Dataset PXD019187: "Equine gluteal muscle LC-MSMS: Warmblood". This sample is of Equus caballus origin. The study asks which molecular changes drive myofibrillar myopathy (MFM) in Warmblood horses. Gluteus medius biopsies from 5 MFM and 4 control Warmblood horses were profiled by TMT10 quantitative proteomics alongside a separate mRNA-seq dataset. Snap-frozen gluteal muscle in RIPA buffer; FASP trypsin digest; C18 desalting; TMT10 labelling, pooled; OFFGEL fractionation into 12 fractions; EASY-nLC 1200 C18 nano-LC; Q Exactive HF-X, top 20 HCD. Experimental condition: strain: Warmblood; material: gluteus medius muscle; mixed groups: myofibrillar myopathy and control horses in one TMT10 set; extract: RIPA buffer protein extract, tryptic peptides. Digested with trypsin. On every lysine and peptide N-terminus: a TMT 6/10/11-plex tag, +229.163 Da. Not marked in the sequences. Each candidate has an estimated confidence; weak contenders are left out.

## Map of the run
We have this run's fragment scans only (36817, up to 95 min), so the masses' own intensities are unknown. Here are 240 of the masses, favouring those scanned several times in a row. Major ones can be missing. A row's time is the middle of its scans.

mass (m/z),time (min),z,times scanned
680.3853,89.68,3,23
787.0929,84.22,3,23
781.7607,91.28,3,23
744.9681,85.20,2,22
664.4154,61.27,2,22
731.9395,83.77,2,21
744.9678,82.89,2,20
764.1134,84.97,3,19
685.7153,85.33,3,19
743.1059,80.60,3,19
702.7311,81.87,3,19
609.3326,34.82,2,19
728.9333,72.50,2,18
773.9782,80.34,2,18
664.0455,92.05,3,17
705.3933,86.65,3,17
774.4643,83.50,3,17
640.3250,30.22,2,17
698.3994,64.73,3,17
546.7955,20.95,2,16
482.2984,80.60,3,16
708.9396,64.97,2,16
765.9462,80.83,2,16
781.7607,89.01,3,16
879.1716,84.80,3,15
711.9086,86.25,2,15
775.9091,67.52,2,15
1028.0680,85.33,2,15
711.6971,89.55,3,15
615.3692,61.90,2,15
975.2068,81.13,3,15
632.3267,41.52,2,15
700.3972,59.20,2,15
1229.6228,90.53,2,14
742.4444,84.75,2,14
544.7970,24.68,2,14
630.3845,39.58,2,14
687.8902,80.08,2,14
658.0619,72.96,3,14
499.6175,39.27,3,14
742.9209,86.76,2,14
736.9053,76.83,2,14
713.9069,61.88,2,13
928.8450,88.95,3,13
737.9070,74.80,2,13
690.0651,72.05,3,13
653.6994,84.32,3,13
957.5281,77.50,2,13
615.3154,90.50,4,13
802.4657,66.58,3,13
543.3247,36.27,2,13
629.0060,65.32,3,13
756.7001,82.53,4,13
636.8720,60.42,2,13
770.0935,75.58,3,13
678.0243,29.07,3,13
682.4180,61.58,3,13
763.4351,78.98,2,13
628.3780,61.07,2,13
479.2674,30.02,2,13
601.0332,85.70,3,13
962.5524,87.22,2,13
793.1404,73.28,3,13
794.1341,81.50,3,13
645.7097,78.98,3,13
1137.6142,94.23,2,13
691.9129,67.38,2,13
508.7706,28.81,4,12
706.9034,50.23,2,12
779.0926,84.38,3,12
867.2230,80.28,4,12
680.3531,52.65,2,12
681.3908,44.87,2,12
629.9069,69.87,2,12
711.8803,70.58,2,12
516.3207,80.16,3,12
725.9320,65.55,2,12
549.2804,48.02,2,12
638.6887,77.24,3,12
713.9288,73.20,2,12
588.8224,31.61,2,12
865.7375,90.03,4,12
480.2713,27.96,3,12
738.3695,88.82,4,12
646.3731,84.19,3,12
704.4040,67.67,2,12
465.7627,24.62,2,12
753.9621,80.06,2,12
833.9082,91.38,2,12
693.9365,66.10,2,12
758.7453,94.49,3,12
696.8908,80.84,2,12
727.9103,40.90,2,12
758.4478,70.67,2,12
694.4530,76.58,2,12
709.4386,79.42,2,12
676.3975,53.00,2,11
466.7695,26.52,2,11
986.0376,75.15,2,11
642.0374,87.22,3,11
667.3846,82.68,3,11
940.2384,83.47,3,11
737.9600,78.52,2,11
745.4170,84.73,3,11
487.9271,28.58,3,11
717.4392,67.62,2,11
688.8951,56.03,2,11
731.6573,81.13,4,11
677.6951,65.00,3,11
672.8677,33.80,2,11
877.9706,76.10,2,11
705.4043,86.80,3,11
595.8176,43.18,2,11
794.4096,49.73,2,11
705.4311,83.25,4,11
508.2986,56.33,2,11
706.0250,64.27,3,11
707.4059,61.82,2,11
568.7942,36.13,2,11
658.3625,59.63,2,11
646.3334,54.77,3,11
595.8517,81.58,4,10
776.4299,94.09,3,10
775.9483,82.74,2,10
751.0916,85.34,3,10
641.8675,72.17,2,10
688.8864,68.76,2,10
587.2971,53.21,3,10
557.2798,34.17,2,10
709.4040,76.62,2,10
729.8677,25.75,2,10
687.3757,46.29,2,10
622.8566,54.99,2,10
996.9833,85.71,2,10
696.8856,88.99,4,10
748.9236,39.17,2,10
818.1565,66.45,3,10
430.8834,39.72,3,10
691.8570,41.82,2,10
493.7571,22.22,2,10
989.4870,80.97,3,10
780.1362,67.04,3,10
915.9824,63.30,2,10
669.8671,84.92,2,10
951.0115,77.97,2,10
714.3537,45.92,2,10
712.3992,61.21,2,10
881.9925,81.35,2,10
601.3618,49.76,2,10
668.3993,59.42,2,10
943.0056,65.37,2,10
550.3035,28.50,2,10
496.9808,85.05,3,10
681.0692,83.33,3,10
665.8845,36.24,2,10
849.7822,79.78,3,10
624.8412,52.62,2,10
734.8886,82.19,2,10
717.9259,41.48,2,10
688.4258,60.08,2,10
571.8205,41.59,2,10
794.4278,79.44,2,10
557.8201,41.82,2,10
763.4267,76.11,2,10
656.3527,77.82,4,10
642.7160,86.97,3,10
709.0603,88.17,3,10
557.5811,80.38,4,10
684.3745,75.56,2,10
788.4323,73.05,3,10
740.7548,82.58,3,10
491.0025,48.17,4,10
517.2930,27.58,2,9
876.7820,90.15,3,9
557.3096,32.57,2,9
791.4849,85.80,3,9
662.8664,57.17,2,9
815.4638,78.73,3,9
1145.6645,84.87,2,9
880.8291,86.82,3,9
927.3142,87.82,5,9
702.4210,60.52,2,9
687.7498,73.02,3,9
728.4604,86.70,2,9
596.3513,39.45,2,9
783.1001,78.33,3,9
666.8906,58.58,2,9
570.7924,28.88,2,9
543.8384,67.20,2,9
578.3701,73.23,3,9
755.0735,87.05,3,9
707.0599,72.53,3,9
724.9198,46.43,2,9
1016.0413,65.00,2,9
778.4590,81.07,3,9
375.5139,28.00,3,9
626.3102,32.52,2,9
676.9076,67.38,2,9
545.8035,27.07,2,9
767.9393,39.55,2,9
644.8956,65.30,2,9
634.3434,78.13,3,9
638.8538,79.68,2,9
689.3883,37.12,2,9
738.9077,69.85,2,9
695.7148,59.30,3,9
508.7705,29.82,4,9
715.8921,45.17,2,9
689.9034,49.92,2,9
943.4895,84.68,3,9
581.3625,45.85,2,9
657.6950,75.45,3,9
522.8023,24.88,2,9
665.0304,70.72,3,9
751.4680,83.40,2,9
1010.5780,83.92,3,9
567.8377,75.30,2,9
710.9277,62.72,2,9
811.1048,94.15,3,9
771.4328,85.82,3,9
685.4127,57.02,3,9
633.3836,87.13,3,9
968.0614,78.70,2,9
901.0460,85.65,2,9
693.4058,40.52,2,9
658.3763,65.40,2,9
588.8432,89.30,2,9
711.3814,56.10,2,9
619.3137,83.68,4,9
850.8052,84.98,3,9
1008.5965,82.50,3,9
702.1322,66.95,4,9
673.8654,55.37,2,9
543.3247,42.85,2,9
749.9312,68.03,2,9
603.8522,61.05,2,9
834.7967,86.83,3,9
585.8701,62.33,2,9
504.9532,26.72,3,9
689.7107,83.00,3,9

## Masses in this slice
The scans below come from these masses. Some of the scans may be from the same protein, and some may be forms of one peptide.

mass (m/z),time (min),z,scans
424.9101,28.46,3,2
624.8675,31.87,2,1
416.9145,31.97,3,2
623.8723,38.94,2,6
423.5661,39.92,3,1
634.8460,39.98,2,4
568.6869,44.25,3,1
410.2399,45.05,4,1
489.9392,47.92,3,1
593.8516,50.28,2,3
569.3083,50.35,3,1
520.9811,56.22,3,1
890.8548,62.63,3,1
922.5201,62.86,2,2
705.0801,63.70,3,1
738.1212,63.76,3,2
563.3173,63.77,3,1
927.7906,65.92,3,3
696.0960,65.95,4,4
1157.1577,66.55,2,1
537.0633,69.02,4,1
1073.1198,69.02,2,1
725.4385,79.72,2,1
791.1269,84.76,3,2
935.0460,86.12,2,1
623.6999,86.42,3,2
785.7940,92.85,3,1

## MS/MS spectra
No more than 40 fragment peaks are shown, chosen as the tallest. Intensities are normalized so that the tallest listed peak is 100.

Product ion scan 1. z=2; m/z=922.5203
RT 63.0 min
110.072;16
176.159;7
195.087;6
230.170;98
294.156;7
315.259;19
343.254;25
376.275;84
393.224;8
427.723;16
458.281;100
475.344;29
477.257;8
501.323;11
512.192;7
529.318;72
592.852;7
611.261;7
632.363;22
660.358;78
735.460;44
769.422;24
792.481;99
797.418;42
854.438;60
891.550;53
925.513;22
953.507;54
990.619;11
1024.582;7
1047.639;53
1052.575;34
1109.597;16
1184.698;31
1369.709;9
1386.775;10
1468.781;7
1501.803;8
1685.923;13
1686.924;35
What it could be:
1) IDAMHGVVGPYVK, secure
Peak labels:
110.072: imm H
195.087: int. HG
230.170: intact tag
294.156: int. HGV
315.259: a1
343.254: b1
376.275: y1
393.224: int. HGVV
427.723: b6++
458.281: b2
475.344: y2
477.257: b7++
501.323: a3
529.318: b3
592.852: y9++
632.363: a4
660.358: b4
735.460: y4
769.422: a5
792.481: y5
797.418: b5
854.438: b6
891.550: y6
925.513: a7
953.507: b7
990.619: y7
1024.582: a8
1047.639: y8
1052.575: b8
1109.597: b9
1184.698: y9
1369.709: b11
1386.775: y11
1468.781: b12
1501.803: y12

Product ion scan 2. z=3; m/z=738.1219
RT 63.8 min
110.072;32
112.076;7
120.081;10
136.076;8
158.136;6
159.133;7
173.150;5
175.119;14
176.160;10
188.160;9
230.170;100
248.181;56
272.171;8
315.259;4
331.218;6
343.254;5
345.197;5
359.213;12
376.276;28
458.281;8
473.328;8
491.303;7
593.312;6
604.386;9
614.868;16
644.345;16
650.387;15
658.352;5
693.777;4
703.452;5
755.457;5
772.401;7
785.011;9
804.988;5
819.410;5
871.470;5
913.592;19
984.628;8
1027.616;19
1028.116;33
What it could be:
1) EVADQVKAPLVLKD, secure
Peak labels:
230.170: intact tag
331.218: a1
359.213: b1
458.281: b2
491.303: y2
604.386: y3
614.868: b7++
644.345: b4
650.387: b8++
703.452: y4
755.457: b10++
772.401: b5
785.011: y10++
804.988: b11++
871.470: b6
913.592: y6
984.628: y7

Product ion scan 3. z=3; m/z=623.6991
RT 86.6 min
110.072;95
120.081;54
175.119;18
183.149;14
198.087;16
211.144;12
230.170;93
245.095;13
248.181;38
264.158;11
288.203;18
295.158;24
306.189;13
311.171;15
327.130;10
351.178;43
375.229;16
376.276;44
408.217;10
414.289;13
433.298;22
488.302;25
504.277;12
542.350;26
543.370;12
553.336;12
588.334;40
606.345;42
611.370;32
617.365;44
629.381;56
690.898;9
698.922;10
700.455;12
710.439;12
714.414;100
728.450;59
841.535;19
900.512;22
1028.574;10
What it could be:
1) ALQSVLQSVPLSELR, secure
Peak labels:
175.119: y1
230.170: intact tag
288.203: y2
414.289: b2
504.277: y4
542.350: b3
611.370: b4-H2O
617.365: y5
629.381: b4
700.455: a5
710.439: b5-H2O
714.414: y6
728.450: b5
841.535: b6
900.512: y8
1028.574: y9

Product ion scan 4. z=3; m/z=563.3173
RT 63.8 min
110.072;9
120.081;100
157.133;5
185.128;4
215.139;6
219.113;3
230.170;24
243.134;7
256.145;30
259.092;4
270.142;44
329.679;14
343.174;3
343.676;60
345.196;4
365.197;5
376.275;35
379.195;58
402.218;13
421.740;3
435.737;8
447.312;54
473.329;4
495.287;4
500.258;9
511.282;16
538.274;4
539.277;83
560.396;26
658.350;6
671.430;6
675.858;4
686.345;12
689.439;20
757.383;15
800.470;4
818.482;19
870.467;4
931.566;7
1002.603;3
What it could be:
1) DGHFALEELAK, secure
Peak labels:
110.072: imm H
120.081: imm F
157.133: int. AL-CO
185.128: int. AL
215.139: int. LE-CO
219.113: int. FA
230.170: intact tag
243.134: int. LE
259.092: int. EE
270.142: b3++
343.676: b4++
345.196: b1
376.275: y1
379.195: b5++
402.218: b2
435.737: b6++
447.312: y2
500.258: b7++
511.282: a3
539.277: b3
560.396: y3
658.350: a4
671.430: y4-H2O
686.345: b4
689.439: y4
757.383: b5
800.470: y5-H2O
818.482: y5
870.467: b6
931.566: y6
1002.603: y7

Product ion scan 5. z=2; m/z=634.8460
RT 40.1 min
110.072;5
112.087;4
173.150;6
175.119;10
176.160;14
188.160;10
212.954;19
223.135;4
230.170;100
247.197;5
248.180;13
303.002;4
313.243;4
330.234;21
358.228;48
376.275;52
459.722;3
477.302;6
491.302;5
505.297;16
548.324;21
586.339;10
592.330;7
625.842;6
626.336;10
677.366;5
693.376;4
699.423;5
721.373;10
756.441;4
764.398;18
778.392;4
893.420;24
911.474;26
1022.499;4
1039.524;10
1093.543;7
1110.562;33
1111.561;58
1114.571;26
What it could be:
1) QFSEGDK, secure
Peak labels:
230.170: intact tag
330.234: a1
358.228: b1
376.275: y1
477.302: a2
491.302: y2
505.297: b2
548.324: y3
592.330: b3
625.842: parent-H2O++
626.336: parent-NH3++
677.366: y4
693.376: a4
721.373: b4
764.398: y5
778.392: b5
893.420: b6
911.474: y6

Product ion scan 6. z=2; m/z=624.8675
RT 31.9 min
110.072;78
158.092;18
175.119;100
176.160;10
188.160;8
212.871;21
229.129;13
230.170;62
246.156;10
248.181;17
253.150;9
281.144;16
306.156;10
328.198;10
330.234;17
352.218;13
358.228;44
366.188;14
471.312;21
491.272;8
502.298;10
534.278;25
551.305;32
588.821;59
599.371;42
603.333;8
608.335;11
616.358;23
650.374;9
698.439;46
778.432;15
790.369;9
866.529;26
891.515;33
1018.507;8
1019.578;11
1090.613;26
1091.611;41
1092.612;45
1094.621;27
What it could be:
1) QLQVPAHAR, secure
Peak labels:
110.072: imm H
158.092: y1-NH3
175.119: y1
229.129: y2-NH3
230.170: intact tag
246.156: y2
306.156: int. PAH
330.234: a1
358.228: b1
366.188: y3-NH3
471.312: b2
502.298: b7++
534.278: y5-NH3
551.305: y5
599.371: b3
616.358: parent-NH3++
650.374: y6
698.439: b4
778.432: y7
866.529: b6
891.515: y8

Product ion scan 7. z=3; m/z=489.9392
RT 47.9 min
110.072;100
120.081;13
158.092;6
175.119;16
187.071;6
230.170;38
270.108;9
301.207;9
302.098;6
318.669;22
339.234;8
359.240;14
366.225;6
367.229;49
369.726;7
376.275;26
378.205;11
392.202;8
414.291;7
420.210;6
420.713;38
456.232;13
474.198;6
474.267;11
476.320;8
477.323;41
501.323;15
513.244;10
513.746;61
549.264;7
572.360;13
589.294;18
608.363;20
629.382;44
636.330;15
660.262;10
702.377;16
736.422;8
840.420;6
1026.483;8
What it could be:
1) ALSAGHIDDALR, secure
Peak labels:
110.072: imm H
158.092: y1-NH3
175.119: y1
230.170: intact tag
301.207: b1
302.098: int. DDA
359.240: y3
414.291: b2
474.267: y4
501.323: b3
572.360: b4
589.294: y5
629.382: b5
702.377: y6

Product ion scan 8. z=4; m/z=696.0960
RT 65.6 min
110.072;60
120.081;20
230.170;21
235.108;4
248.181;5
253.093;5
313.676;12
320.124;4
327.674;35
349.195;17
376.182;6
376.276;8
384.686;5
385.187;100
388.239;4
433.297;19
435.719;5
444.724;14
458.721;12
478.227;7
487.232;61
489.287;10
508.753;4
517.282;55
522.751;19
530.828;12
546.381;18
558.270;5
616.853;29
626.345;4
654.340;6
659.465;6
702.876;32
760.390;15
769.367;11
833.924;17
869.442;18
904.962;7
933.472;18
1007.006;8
What it could be:
1) TGEHDFGAAFDGDGDRNMILGK, secure
Peak labels:
110.072: imm H
120.081: imm F
230.170: intact tag
253.093: int. HD
320.124: int. DFG
327.674: b4++
376.182: b5-H2O++
376.276: y1
385.187: b5++
388.239: b2
433.297: y2
458.721: b6++
478.227: b7-H2O++
487.232: b7++
489.287: a3
517.282: b3
522.751: b8++
530.828: y7++
546.381: y3
558.270: b9++
616.853: y9++
626.345: a4
654.340: b4
659.465: y4
702.876: y11++
760.390: y12++
769.367: b5
833.924: y13++
869.442: y14++
904.962: y15++
933.472: y16++
1007.006: y17++

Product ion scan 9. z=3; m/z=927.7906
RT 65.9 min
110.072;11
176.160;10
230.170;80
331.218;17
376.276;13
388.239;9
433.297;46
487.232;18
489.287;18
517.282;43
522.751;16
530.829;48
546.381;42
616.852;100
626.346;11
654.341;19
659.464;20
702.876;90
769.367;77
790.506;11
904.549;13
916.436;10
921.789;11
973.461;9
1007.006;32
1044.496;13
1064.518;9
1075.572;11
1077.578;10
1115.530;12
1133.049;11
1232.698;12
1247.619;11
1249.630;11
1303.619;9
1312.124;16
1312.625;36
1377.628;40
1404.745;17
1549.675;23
The same neutral mass as scan 8, at another charge and at about the same time. Recurring here: scan 8's y1, y2, y3, y4, y7++, y9++, y11++ and y17++.
What it could be:
1) TGEHDFGAAFDGDGDRNMILGK, secure
Peak labels:
110.072: imm H
230.170: intact tag
331.218: b1
376.276: y1
388.239: b2
433.297: y2
487.232: b7++
489.287: a3
517.282: b3
522.751: b8++
530.829: y7++
546.381: y3
616.852: y9++
626.346: a4
654.341: b4
659.464: y4
702.876: y11++
769.367: b5
790.506: y5
904.549: y6
916.436: b6
921.789: parent-H2O+++
973.461: b7
1007.006: y17++
1044.496: b8
1064.518: y18++
1115.530: b9
1133.049: y19++
1232.698: y9
1377.628: b11
1404.745: y11
1549.675: b13

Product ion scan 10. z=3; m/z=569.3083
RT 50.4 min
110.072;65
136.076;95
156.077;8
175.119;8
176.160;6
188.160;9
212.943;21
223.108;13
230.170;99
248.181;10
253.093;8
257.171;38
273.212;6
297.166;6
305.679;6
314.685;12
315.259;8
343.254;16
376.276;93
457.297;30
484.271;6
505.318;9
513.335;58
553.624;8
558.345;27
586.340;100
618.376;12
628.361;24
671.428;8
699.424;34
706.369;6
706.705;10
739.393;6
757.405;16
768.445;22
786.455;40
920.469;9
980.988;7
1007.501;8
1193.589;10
What it could be:
1) LNEISYEDHK, secure
Peak labels:
110.072: imm H
136.076: imm Y
230.170: intact tag
253.093: int. DH
257.171: y2++
305.679: y3-H2O++
314.685: y3++
315.259: a1
343.254: b1
376.276: y1
457.297: b2
513.335: y2
558.345: a3
586.340: b3
628.361: y3
671.428: a4
699.424: b4
739.393: y4-H2O
757.405: y4
768.445: b5-H2O
786.455: b5
920.469: y5
1007.501: y6
1193.589: b8

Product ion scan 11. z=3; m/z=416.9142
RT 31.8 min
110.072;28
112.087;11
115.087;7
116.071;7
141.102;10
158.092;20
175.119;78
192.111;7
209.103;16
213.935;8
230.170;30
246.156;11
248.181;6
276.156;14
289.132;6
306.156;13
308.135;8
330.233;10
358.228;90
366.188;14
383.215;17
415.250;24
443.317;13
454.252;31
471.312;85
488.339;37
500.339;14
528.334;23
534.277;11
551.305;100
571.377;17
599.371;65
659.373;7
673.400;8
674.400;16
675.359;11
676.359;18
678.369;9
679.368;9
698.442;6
Same neutral mass as scan 6, at another charge and at about the same time. Recurring here: that scan's b1, b2, b3, b4, y1, y2 and y5.
What it could be:
1) QLQVPAHAR, secure
Peak labels:
110.072: imm H
112.087: imm R-NH3
158.092: y1-NH3
175.119: y1
192.111: y3++
209.103: int. AH
230.170: intact tag
246.156: y2
276.156: y5++
306.156: int. PAH
330.233: a1
358.228: b1
366.188: y3-NH3
383.215: y3
443.317: a2
454.252: y4
471.312: b2
534.277: y5-NH3
551.305: y5
571.377: a3
599.371: b3
698.442: b4

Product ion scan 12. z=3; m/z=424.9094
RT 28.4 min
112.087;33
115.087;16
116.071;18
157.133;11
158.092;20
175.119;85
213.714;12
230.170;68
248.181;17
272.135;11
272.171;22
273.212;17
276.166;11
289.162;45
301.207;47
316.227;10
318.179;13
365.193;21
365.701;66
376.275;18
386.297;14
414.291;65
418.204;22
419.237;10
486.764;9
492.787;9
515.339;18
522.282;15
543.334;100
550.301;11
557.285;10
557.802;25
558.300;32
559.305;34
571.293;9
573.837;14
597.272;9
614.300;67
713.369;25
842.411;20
What it could be:
1) AIEVGRENR, secure
Peak labels:
112.087: imm R-NH3
158.092: y1-NH3
175.119: y1
230.170: intact tag
272.135: y2-NH3
273.212: a1
289.162: y2
301.207: b1
365.701: y6++
386.297: a2
414.291: b2
418.204: y3
419.237: parent-NH3+++
486.764: y8++
492.787: b7++
515.339: a3
543.334: b3
614.300: y5-NH3
713.369: y6-NH3
842.411: y7-NH3

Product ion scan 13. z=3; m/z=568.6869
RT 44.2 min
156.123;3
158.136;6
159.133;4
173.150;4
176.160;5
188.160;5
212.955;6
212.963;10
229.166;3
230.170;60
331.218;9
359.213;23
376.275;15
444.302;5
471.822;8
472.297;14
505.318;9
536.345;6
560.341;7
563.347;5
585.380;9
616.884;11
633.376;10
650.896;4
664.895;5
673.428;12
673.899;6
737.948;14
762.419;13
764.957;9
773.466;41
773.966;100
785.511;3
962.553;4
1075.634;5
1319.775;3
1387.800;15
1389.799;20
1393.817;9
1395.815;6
What it could be:
1) EILKEQEK, secure
Peak labels:
230.170: intact tag
331.218: a1
359.213: b1
376.275: y1
444.302: a2
471.822: b4++
472.297: b2
505.318: y2
536.345: b5++
560.341: y5++
585.380: b3
616.884: y6++
633.376: y3
664.895: b7++
673.428: y7++
762.419: y4

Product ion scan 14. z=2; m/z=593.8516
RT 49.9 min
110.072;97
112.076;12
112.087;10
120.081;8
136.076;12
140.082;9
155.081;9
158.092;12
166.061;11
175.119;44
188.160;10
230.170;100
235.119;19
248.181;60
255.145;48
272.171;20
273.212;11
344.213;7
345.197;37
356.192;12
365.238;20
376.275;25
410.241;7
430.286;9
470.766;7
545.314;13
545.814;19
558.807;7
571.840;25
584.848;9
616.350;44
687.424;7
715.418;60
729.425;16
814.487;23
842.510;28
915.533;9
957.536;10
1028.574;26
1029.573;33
What it could be:
1) DISAVVTPR, secure
Peak labels:
112.087: imm R-NH3
158.092: y1-NH3
175.119: y1
230.170: intact tag
255.145: y2-NH3
272.171: y2
345.197: b1
356.192: y3-NH3
430.286: a2
545.314: b3
584.848: parent-H2O++
616.350: b4
687.424: a5
715.418: b5
729.425: y7
814.487: b6
842.510: y8
915.533: b7

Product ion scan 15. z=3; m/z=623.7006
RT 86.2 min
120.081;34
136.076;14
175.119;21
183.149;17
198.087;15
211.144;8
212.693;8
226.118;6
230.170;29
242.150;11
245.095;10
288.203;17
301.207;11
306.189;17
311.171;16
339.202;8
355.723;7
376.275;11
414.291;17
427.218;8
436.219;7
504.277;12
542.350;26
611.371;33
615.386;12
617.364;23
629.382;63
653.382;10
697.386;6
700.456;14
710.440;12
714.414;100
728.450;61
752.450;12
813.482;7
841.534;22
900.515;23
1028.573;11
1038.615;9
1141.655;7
The same precursor as scan 3 and at about the same time. Shared peaks include that scan's b6, y1, y2, y4, y5, y6, y8 and y9.
What it could be:
1) ALQSVLQSVPLSELR, secure
Peak labels:
175.119: y1
183.149: int. PL-CO
211.144: int. PL
230.170: intact tag
242.150: int. LQ
288.203: y2
301.207: b1
414.291: b2
427.218: int. PLSE
504.277: y4
542.350: b3
611.371: b4-H2O
617.364: y5
629.382: b4
697.386: y6-NH3
700.456: a5
710.440: b5-H2O
714.414: y6
728.450: b5
813.482: y7
841.534: b6
900.515: y8
1028.573: y9
1038.615: b8-H2O
1141.655: y10

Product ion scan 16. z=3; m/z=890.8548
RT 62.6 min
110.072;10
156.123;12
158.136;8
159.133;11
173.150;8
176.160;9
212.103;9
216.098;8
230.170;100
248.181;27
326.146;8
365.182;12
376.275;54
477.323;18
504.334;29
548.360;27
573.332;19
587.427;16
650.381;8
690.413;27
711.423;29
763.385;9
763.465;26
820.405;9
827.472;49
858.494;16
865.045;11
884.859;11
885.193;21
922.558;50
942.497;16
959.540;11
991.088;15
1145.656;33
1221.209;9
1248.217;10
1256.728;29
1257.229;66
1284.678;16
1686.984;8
What it could be:
1) KQSVEDILKDHWQK, secure
Peak labels:
110.072: imm H
216.098: int. QS
230.170: intact tag
376.275: y1
504.334: y2
573.332: b6++
587.427: b1
650.381: y6++
690.413: y3
763.465: y8++
827.472: y4
865.045: b9++
884.859: parent-H2O+++
885.193: parent-NH3+++
922.558: b10++
942.497: y5
991.088: b11++
1145.656: b6

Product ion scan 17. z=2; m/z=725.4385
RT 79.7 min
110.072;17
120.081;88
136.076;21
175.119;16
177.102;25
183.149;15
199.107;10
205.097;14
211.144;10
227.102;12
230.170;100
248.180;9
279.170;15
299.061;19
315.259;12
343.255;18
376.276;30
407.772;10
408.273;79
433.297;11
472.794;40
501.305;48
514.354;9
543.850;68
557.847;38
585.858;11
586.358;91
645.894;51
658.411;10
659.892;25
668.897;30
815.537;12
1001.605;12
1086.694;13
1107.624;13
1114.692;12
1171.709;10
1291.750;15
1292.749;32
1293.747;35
What it could be:
1) LKDEGLGFL, secure
Peak labels:
120.081: imm F
230.170: intact tag
279.170: y2
315.259: a1
343.255: b1
472.794: b4++
501.305: b5++
557.847: b6++
586.358: b7++
659.892: b8++
815.537: b3
1001.605: b5
1086.694: a6
1107.624: y8
1114.692: b6
1171.709: b7

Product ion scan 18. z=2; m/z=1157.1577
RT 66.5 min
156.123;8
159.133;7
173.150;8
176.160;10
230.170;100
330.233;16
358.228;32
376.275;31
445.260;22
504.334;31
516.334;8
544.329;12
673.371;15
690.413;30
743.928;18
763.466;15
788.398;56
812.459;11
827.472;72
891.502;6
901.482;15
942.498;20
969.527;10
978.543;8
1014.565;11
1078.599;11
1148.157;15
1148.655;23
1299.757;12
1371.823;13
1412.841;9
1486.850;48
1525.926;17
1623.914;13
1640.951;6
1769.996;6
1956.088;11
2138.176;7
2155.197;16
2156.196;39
Compared with scan 16, this peptide measures about 357.24 Da lighter. Shared peaks include that scan's y1, y2, y3, y4, y5 and y8++. Shifted by that mass, divided by the ion's charge: that scan's b6 to 788.398 (b5 here), b10++ to 743.928 (b9++ here), b11++ to 812.459 (b10++ here).
What it could be:
1) QSVEDILKDHWQK, secure
Peak labels:
230.170: intact tag
330.233: a1
358.228: b1
376.275: y1
445.260: b2
504.334: y2
516.334: a3
544.329: b3
673.371: b4
690.413: y3
743.928: b9++
763.466: y8++
788.398: b5
812.459: b10++
827.472: y4
901.482: b6
942.498: y5
969.527: b12++
978.543: y12++
1014.565: b7
1148.157: parent-H2O++
1148.655: parent-NH3++
1299.757: y6
1371.823: b8
1412.841: y7
1486.850: b9
1525.926: y8
1623.914: b10
1640.951: y9
1769.996: y10
1956.088: y12

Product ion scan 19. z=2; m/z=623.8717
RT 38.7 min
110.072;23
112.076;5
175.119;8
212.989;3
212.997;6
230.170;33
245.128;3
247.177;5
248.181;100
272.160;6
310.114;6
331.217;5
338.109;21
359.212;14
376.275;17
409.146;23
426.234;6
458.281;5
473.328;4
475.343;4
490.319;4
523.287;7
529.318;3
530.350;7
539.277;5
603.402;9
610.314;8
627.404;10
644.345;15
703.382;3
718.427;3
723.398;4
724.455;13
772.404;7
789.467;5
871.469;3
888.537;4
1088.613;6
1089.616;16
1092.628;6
Relative to scan 2, the neutral mass is about 965.62 Da lighter. Recurring here: scan 2's b1, b2, b4, b5 and b6.
What it could be:
1) EVADQVK, secure
Peak labels:
230.170: intact tag
331.217: a1
359.212: b1
376.275: y1
458.281: b2
475.343: y2
529.318: b3
603.402: y3
644.345: b4
718.427: y4
772.404: b5
789.467: y5
871.469: b6
888.537: y6

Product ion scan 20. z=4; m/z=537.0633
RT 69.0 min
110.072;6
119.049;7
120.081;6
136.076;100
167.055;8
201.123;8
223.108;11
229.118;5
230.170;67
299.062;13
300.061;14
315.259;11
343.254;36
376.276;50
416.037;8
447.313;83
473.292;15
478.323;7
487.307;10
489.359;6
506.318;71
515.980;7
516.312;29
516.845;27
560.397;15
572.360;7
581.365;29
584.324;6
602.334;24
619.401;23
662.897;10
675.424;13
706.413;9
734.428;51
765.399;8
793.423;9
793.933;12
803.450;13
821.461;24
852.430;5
What it could be:
1) LYIDSYEKDLAK, secure
Peak labels:
136.076: imm Y
201.123: int. ID-CO
229.118: int. ID
230.170: intact tag
315.259: a1
343.254: b1
376.276: y1
447.313: y2
473.292: int. KD
478.323: a2
487.307: int. EK
506.318: b2
516.845: y5++
560.397: y3
572.360: y6-H2O++
581.365: y6++
584.324: int. EKD-H2O
602.334: int. EKD
619.401: b3
662.897: y7++
675.424: y4
706.413: y8++
734.428: b4
765.399: int. YEKD
793.423: b9++
793.933: b9++ M+1
803.450: b5-H2O
821.461: b5

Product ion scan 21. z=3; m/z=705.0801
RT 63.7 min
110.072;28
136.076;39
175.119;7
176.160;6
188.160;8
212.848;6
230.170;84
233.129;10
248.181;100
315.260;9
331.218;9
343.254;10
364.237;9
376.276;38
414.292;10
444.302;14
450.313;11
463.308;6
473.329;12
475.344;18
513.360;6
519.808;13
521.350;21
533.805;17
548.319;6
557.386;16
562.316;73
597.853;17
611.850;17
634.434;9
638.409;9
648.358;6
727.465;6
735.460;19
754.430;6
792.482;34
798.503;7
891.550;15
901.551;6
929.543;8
Relative to scan 1, the neutral mass is about 269.19 Da heavier. The peaks in common include scan 1's b1, y1, y2, y4, y5 and y6. Moved by the same mass, divided by the ion's charge: scan 1's b2 to 727.465 (b4 here), b3 to 798.503 (b5 here), b4 to 929.543 (b6 here), b6++ to 562.316 (b8++ here), b7++ to 611.850 (b9++ here).
What it could be:
1) IRIDAMHGVVGPYVK, secure
Peak labels:
110.072: imm H
136.076: imm Y
230.170: intact tag
315.260: a1
343.254: b1
364.237: b4++
376.276: y1
475.344: y2
533.805: b7++
562.316: b8++
611.850: b9++
638.409: y3
727.465: b4
735.460: y4
792.482: y5
798.503: b5
891.550: y6
901.551: a6
929.543: b6

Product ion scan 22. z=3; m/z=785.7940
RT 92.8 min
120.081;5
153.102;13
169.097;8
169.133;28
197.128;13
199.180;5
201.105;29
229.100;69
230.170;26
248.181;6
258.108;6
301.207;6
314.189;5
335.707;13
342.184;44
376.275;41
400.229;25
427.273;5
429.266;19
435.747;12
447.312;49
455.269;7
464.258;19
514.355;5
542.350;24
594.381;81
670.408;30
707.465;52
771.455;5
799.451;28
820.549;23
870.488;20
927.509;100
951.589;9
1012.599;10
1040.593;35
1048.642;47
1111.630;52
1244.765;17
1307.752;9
What it could be:
1) AQLQEAGLAPVPMIIFAK, secure
Peak labels:
120.081: imm F
169.097: int. AP
169.133: int. PV-CO
197.128: int. PV
201.105: int. PM-CO
229.100: int. PM
230.170: intact tag
258.108: int. QE
301.207: b1
342.184: int. PMI
376.275: y1
429.266: b2
447.312: y2
455.269: int. PMII
514.355: a3
542.350: b3
594.381: y3
670.408: b4
707.465: y4
771.455: a5
799.451: b5
820.549: y5
870.488: b6
927.509: b7
951.589: y6
1012.599: a8
1040.593: b8
1048.642: y7
1111.630: b9
1244.765: y9
1307.752: b11

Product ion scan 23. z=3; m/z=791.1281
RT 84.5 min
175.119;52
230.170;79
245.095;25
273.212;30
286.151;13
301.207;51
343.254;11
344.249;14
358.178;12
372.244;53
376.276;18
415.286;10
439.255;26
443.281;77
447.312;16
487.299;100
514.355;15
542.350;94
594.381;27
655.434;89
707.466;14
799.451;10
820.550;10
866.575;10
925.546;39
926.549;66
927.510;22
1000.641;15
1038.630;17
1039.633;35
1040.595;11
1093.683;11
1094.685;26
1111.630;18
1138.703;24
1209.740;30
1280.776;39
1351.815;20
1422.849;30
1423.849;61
Against scan 22, the neutral mass is about 16.00 Da heavier. Shared peaks include scan 22's b7, b8, b9, y1, y2, y3, y4 and y5.
What it could be:
1) AQLQEAGLAPVPM[Oxidation]IIFAK, secure
Peak labels:
230.170: intact tag
273.212: a1
301.207: b1
358.178: int. PM[Oxidation]I
376.276: y1
447.312: y2
514.355: a3
542.350: b3
594.381: y3
707.466: y4
799.451: b5
820.550: y5
927.510: b7
1000.641: y7-CH4SO
1040.595: b8
1111.630: b9
Probable second peptide in the scan: AAAVLPILDLAQR, charge 2, m/z 790.48; its peaks: y1 175.119, b2 372.244, b3 443.281, y4 487.299, b5 655.434, y8 925.546, y9 1038.630, b9 1093.683

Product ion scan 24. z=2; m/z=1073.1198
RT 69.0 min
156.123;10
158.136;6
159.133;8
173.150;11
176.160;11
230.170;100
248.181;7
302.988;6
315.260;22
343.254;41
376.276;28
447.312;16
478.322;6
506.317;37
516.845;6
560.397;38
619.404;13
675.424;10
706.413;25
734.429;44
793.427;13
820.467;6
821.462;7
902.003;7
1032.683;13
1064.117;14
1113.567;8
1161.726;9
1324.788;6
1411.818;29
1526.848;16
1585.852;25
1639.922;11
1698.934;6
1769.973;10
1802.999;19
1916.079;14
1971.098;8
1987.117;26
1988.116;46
The same neutral mass as scan 20, in a different charge state and at about the same time. Recurring here: scan 20's b4, b5, b9++, y1, y2, y3, y4 and y8++.
What it could be:
1) LYIDSYEKDLAK, secure
Peak labels:
230.170: intact tag
315.260: a1
343.254: b1
376.276: y1
447.312: y2
478.322: a2
506.317: b2
560.397: y3
619.404: b3
675.424: y4
706.413: y8++
734.429: b4
793.427: b9++
820.467: y10++
821.462: b5
902.003: y11++
1032.683: y5
1064.117: parent-H2O++
1113.567: b7
1161.726: y6
1324.788: y7
1411.818: y8
1526.848: y9
1585.852: b9
1639.922: y10
1698.934: b10
1769.973: b11
1802.999: y11

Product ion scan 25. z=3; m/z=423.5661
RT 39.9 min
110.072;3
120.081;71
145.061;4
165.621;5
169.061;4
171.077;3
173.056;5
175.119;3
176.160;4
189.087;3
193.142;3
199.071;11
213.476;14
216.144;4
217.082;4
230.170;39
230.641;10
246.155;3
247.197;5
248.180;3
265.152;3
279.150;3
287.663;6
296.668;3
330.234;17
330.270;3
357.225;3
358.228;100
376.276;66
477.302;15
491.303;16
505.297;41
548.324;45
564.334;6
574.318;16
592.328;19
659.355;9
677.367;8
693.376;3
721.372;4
Same neutral mass as scan 5, in a different charge state and at about the same time. Shared peaks include that scan's b1, b2, b3, b4, y1, y2, y3 and y4.
What it could be:
1) QFSEGDK, secure
Peak labels:
120.081: imm F
145.061: int. GD-CO
173.056: int. GD
189.087: int. SE-CO
199.071: int. SE-H2O
217.082: int. SE
230.170: intact tag
246.155: y2++
330.234: a1
358.228: b1
376.276: y1
477.302: a2
491.303: y2
505.297: b2
548.324: y3
564.334: a3
574.318: b3-H2O
592.328: b3
659.355: y4-H2O
677.367: y4
693.376: a4
721.372: b4

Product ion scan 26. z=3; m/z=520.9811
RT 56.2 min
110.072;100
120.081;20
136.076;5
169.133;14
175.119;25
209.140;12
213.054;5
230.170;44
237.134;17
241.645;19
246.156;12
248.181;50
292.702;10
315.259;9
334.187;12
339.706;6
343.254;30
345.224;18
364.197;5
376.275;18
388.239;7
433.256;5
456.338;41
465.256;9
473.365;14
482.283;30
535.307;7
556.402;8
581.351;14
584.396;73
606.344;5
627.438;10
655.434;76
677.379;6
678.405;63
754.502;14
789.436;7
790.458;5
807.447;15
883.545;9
What it could be:
1) LLQAVEPVHVAR, secure
Peak labels:
110.072: imm H
175.119: y1
209.140: int. VH-CO
230.170: intact tag
237.134: int. VH
241.645: y4++
246.156: y2
315.259: a1
334.187: int. PVH
339.706: y6++
343.254: b1
345.224: y3
433.256: int. PVHV
456.338: b2
465.256: y4-NH3
482.283: y4
556.402: a3
581.351: y5
584.396: b3
627.438: a4
655.434: b4
678.405: y6
754.502: b5
789.436: y7-H2O
807.447: y7
883.545: b6

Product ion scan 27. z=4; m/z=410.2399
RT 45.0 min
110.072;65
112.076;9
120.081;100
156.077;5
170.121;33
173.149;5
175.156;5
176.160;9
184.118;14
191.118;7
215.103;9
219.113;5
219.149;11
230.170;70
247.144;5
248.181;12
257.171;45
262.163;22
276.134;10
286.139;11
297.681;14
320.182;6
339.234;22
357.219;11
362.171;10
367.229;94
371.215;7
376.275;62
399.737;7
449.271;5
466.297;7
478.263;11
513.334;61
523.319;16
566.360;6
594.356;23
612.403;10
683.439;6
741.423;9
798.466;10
What it could be:
1) HVGAFVDAVHK, secure
Peak labels:
110.072: imm H
120.081: imm F
184.118: b1++
191.118: int. AF-CO
215.103: int. VD
219.113: int. AF
219.149: int. FV-CO
230.170: intact tag
247.144: int. FV
257.171: y2++
262.163: b3++
276.134: int. GAF
286.139: int. VDA
297.681: b4++
339.234: a1
362.171: int. FVD
367.229: b1
371.215: b5++
376.275: y1
399.737: y5++
449.271: y6++
466.297: b2
478.263: b7++
513.334: y2
523.319: b3
566.360: a4
594.356: b4
612.403: y3
683.439: y4
741.423: b5
798.466: y5

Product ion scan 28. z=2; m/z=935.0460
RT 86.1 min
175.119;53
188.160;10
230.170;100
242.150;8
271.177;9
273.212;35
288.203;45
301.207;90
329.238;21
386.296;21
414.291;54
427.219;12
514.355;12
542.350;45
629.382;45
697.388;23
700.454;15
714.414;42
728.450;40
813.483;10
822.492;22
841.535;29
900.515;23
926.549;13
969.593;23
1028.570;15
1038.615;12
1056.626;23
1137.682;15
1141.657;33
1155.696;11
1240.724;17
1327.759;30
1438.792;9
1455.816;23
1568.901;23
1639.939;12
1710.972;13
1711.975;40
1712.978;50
Same neutral mass as scan 3, at another charge and at about the same time. The peaks in common include scan 3's b4, b5, b6, y1, y2, y6, y8 and y9.
What it could be:
1) ALQSVLQSVPLSELR, secure
Peak labels:
175.119: y1
230.170: intact tag
242.150: int. LQ
271.177: y2-NH3
273.212: a1
288.203: y2
301.207: b1
386.296: a2
414.291: b2
427.219: int. PLSE
514.355: a3
542.350: b3
629.382: b4
697.388: y6-NH3
700.454: a5
714.414: y6
728.450: b5
813.483: y7
841.535: b6
900.515: y8
926.549: parent-NH3++
969.593: b7
1028.570: y9
1038.615: b8-H2O
1056.626: b8
1137.682: b9-H2O
1141.657: y10
1155.696: b9
1240.724: y11
1327.759: y12
1438.792: y13-NH3
1455.816: y13
1568.901: y14

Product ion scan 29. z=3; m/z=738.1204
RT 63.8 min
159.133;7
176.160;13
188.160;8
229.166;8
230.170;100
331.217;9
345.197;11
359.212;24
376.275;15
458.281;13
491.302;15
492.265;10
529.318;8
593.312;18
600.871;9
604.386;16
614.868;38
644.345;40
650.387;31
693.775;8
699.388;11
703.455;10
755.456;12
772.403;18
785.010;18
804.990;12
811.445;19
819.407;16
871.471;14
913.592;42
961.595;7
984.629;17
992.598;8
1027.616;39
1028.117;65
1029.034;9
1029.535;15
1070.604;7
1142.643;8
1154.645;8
The same precursor as scan 2 and at about the same time. Shared peaks include scan 2's b10++, b11++, y2, y3, y4, y6, y7 and y10++.
What it could be:
1) EVADQVKAPLVLKD, secure
Peak labels:
230.170: intact tag
331.217: a1
359.212: b1
458.281: b2
491.302: y2
529.318: b3
604.386: y3
614.868: b7++
644.345: b4
650.387: b8++
703.455: y4
755.456: b10++
772.403: b5
785.010: y10++
804.990: b11++
871.471: b6
913.592: y6
984.629: y7

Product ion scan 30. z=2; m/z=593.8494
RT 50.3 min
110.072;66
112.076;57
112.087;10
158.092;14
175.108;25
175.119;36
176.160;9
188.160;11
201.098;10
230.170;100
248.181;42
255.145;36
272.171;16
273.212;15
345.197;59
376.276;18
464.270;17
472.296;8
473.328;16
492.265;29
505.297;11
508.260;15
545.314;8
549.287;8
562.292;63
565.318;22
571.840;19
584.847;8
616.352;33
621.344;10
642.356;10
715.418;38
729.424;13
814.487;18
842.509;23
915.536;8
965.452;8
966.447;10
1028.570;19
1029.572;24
The same precursor as scan 14 and at about the same time. Recurring here: scan 14's b4, b5, b6, b7, y1, y2, y7 and y8.
What it could be:
1) DISAVVTPR, secure
Peak labels:
112.087: imm R-NH3
158.092: y1-NH3
175.119: y1
230.170: intact tag
255.145: y2-NH3
272.171: y2
345.197: b1
545.314: b3
584.847: parent-H2O++
616.352: b4
715.418: b5
729.424: y7
814.487: b6
842.509: y8
915.536: b7

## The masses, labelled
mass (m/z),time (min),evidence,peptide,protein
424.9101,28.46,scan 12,AIEVGRENR,STIP1
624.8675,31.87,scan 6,QLQVPAHAR,CFB
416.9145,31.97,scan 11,QLQVPAHAR,CFB
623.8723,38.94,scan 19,EVADQVK,PARK7
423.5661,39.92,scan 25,QFSEGDK,PGM1
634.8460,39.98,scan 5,QFSEGDK,PGM1
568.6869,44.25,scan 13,EILKEQEK,PARK7
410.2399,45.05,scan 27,HVGAFVDAVHK,UROD
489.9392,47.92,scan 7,ALSAGHIDDALR,STIP1
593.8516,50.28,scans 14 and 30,DISAVVTPR,CFB
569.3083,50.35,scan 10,LNEISYEDHK,CFB
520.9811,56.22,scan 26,LLQAVEPVHVAR,PSMD5
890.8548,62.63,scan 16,KQSVEDILKDHWQK,PGM1
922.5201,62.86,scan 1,IDAMHGVVGPYVK,PGM1
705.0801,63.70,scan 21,IRIDAMHGVVGPYVK,PGM1
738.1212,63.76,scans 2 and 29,EVADQVKAPLVLKD,PARK7
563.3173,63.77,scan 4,DGHFALEELAK,UROD
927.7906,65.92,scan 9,TGEHDFGAAFDGDGDRNMILGK,PGM1
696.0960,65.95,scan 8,TGEHDFGAAFDGDGDRNMILGK,PGM1
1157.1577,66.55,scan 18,QSVEDILKDHWQK,PGM1
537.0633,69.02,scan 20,LYIDSYEKDLAK,PGM1
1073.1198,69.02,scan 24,LYIDSYEKDLAK,PGM1
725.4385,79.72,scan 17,LKDEGLGFL,CFB
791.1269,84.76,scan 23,AQLQEAGLAPVPM[Oxidation]IIFAK,UROD
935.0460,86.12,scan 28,ALQSVLQSVPLSELR,PSMD5
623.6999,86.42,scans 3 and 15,ALQSVLQSVPLSELR,PSMD5
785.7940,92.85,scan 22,AQLQEAGLAPVPMIIFAK,UROD

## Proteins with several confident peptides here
- Scans 1, 5, 8, 9, 16, 18, 20, 21, 24 and 25: 7 peptides of Phosphoglucomutase-1 (PGM1, F6X8Q2). These scans cover residues 220-234, 278-299, 406-419, 458-464 and 516-527 of its 592 residues.
- Scans 2, 13, 19 and 29: 3 peptides of protein deglycase (PARK7, F6WPB4). These scans cover residues 109-116 and 195-208 of its 208 residues.
- Scans 3, 15, 26 and 28: 2 peptides of 26S proteasome non-ATPase regulatory subunit 5 (PSMD5, F7BBH3). These scans cover residues 25-39 and 72-83 of its 505 residues.
- Scans 4, 22, 23 and 27: 3 peptides of Uroporphyrinogen decarboxylase (UROD, A0A3Q2I0X0). These scans cover residues 338-366 and 441-451 of its 459 residues.
- Scans 6, 10, 11, 14, 17 and 30: 4 peptides of Complement factor B (CFB, A0A3Q2IDD2). These scans cover residues 339-348, 675-683, 735-743 and 760-768 of its 768 residues.
- Scans 7 and 12: 2 peptides of Stress-induced-phosphoprotein 1 (STIP1, F7E1X2). These scans cover residues 14-25 and 285-293 of its 543 residues.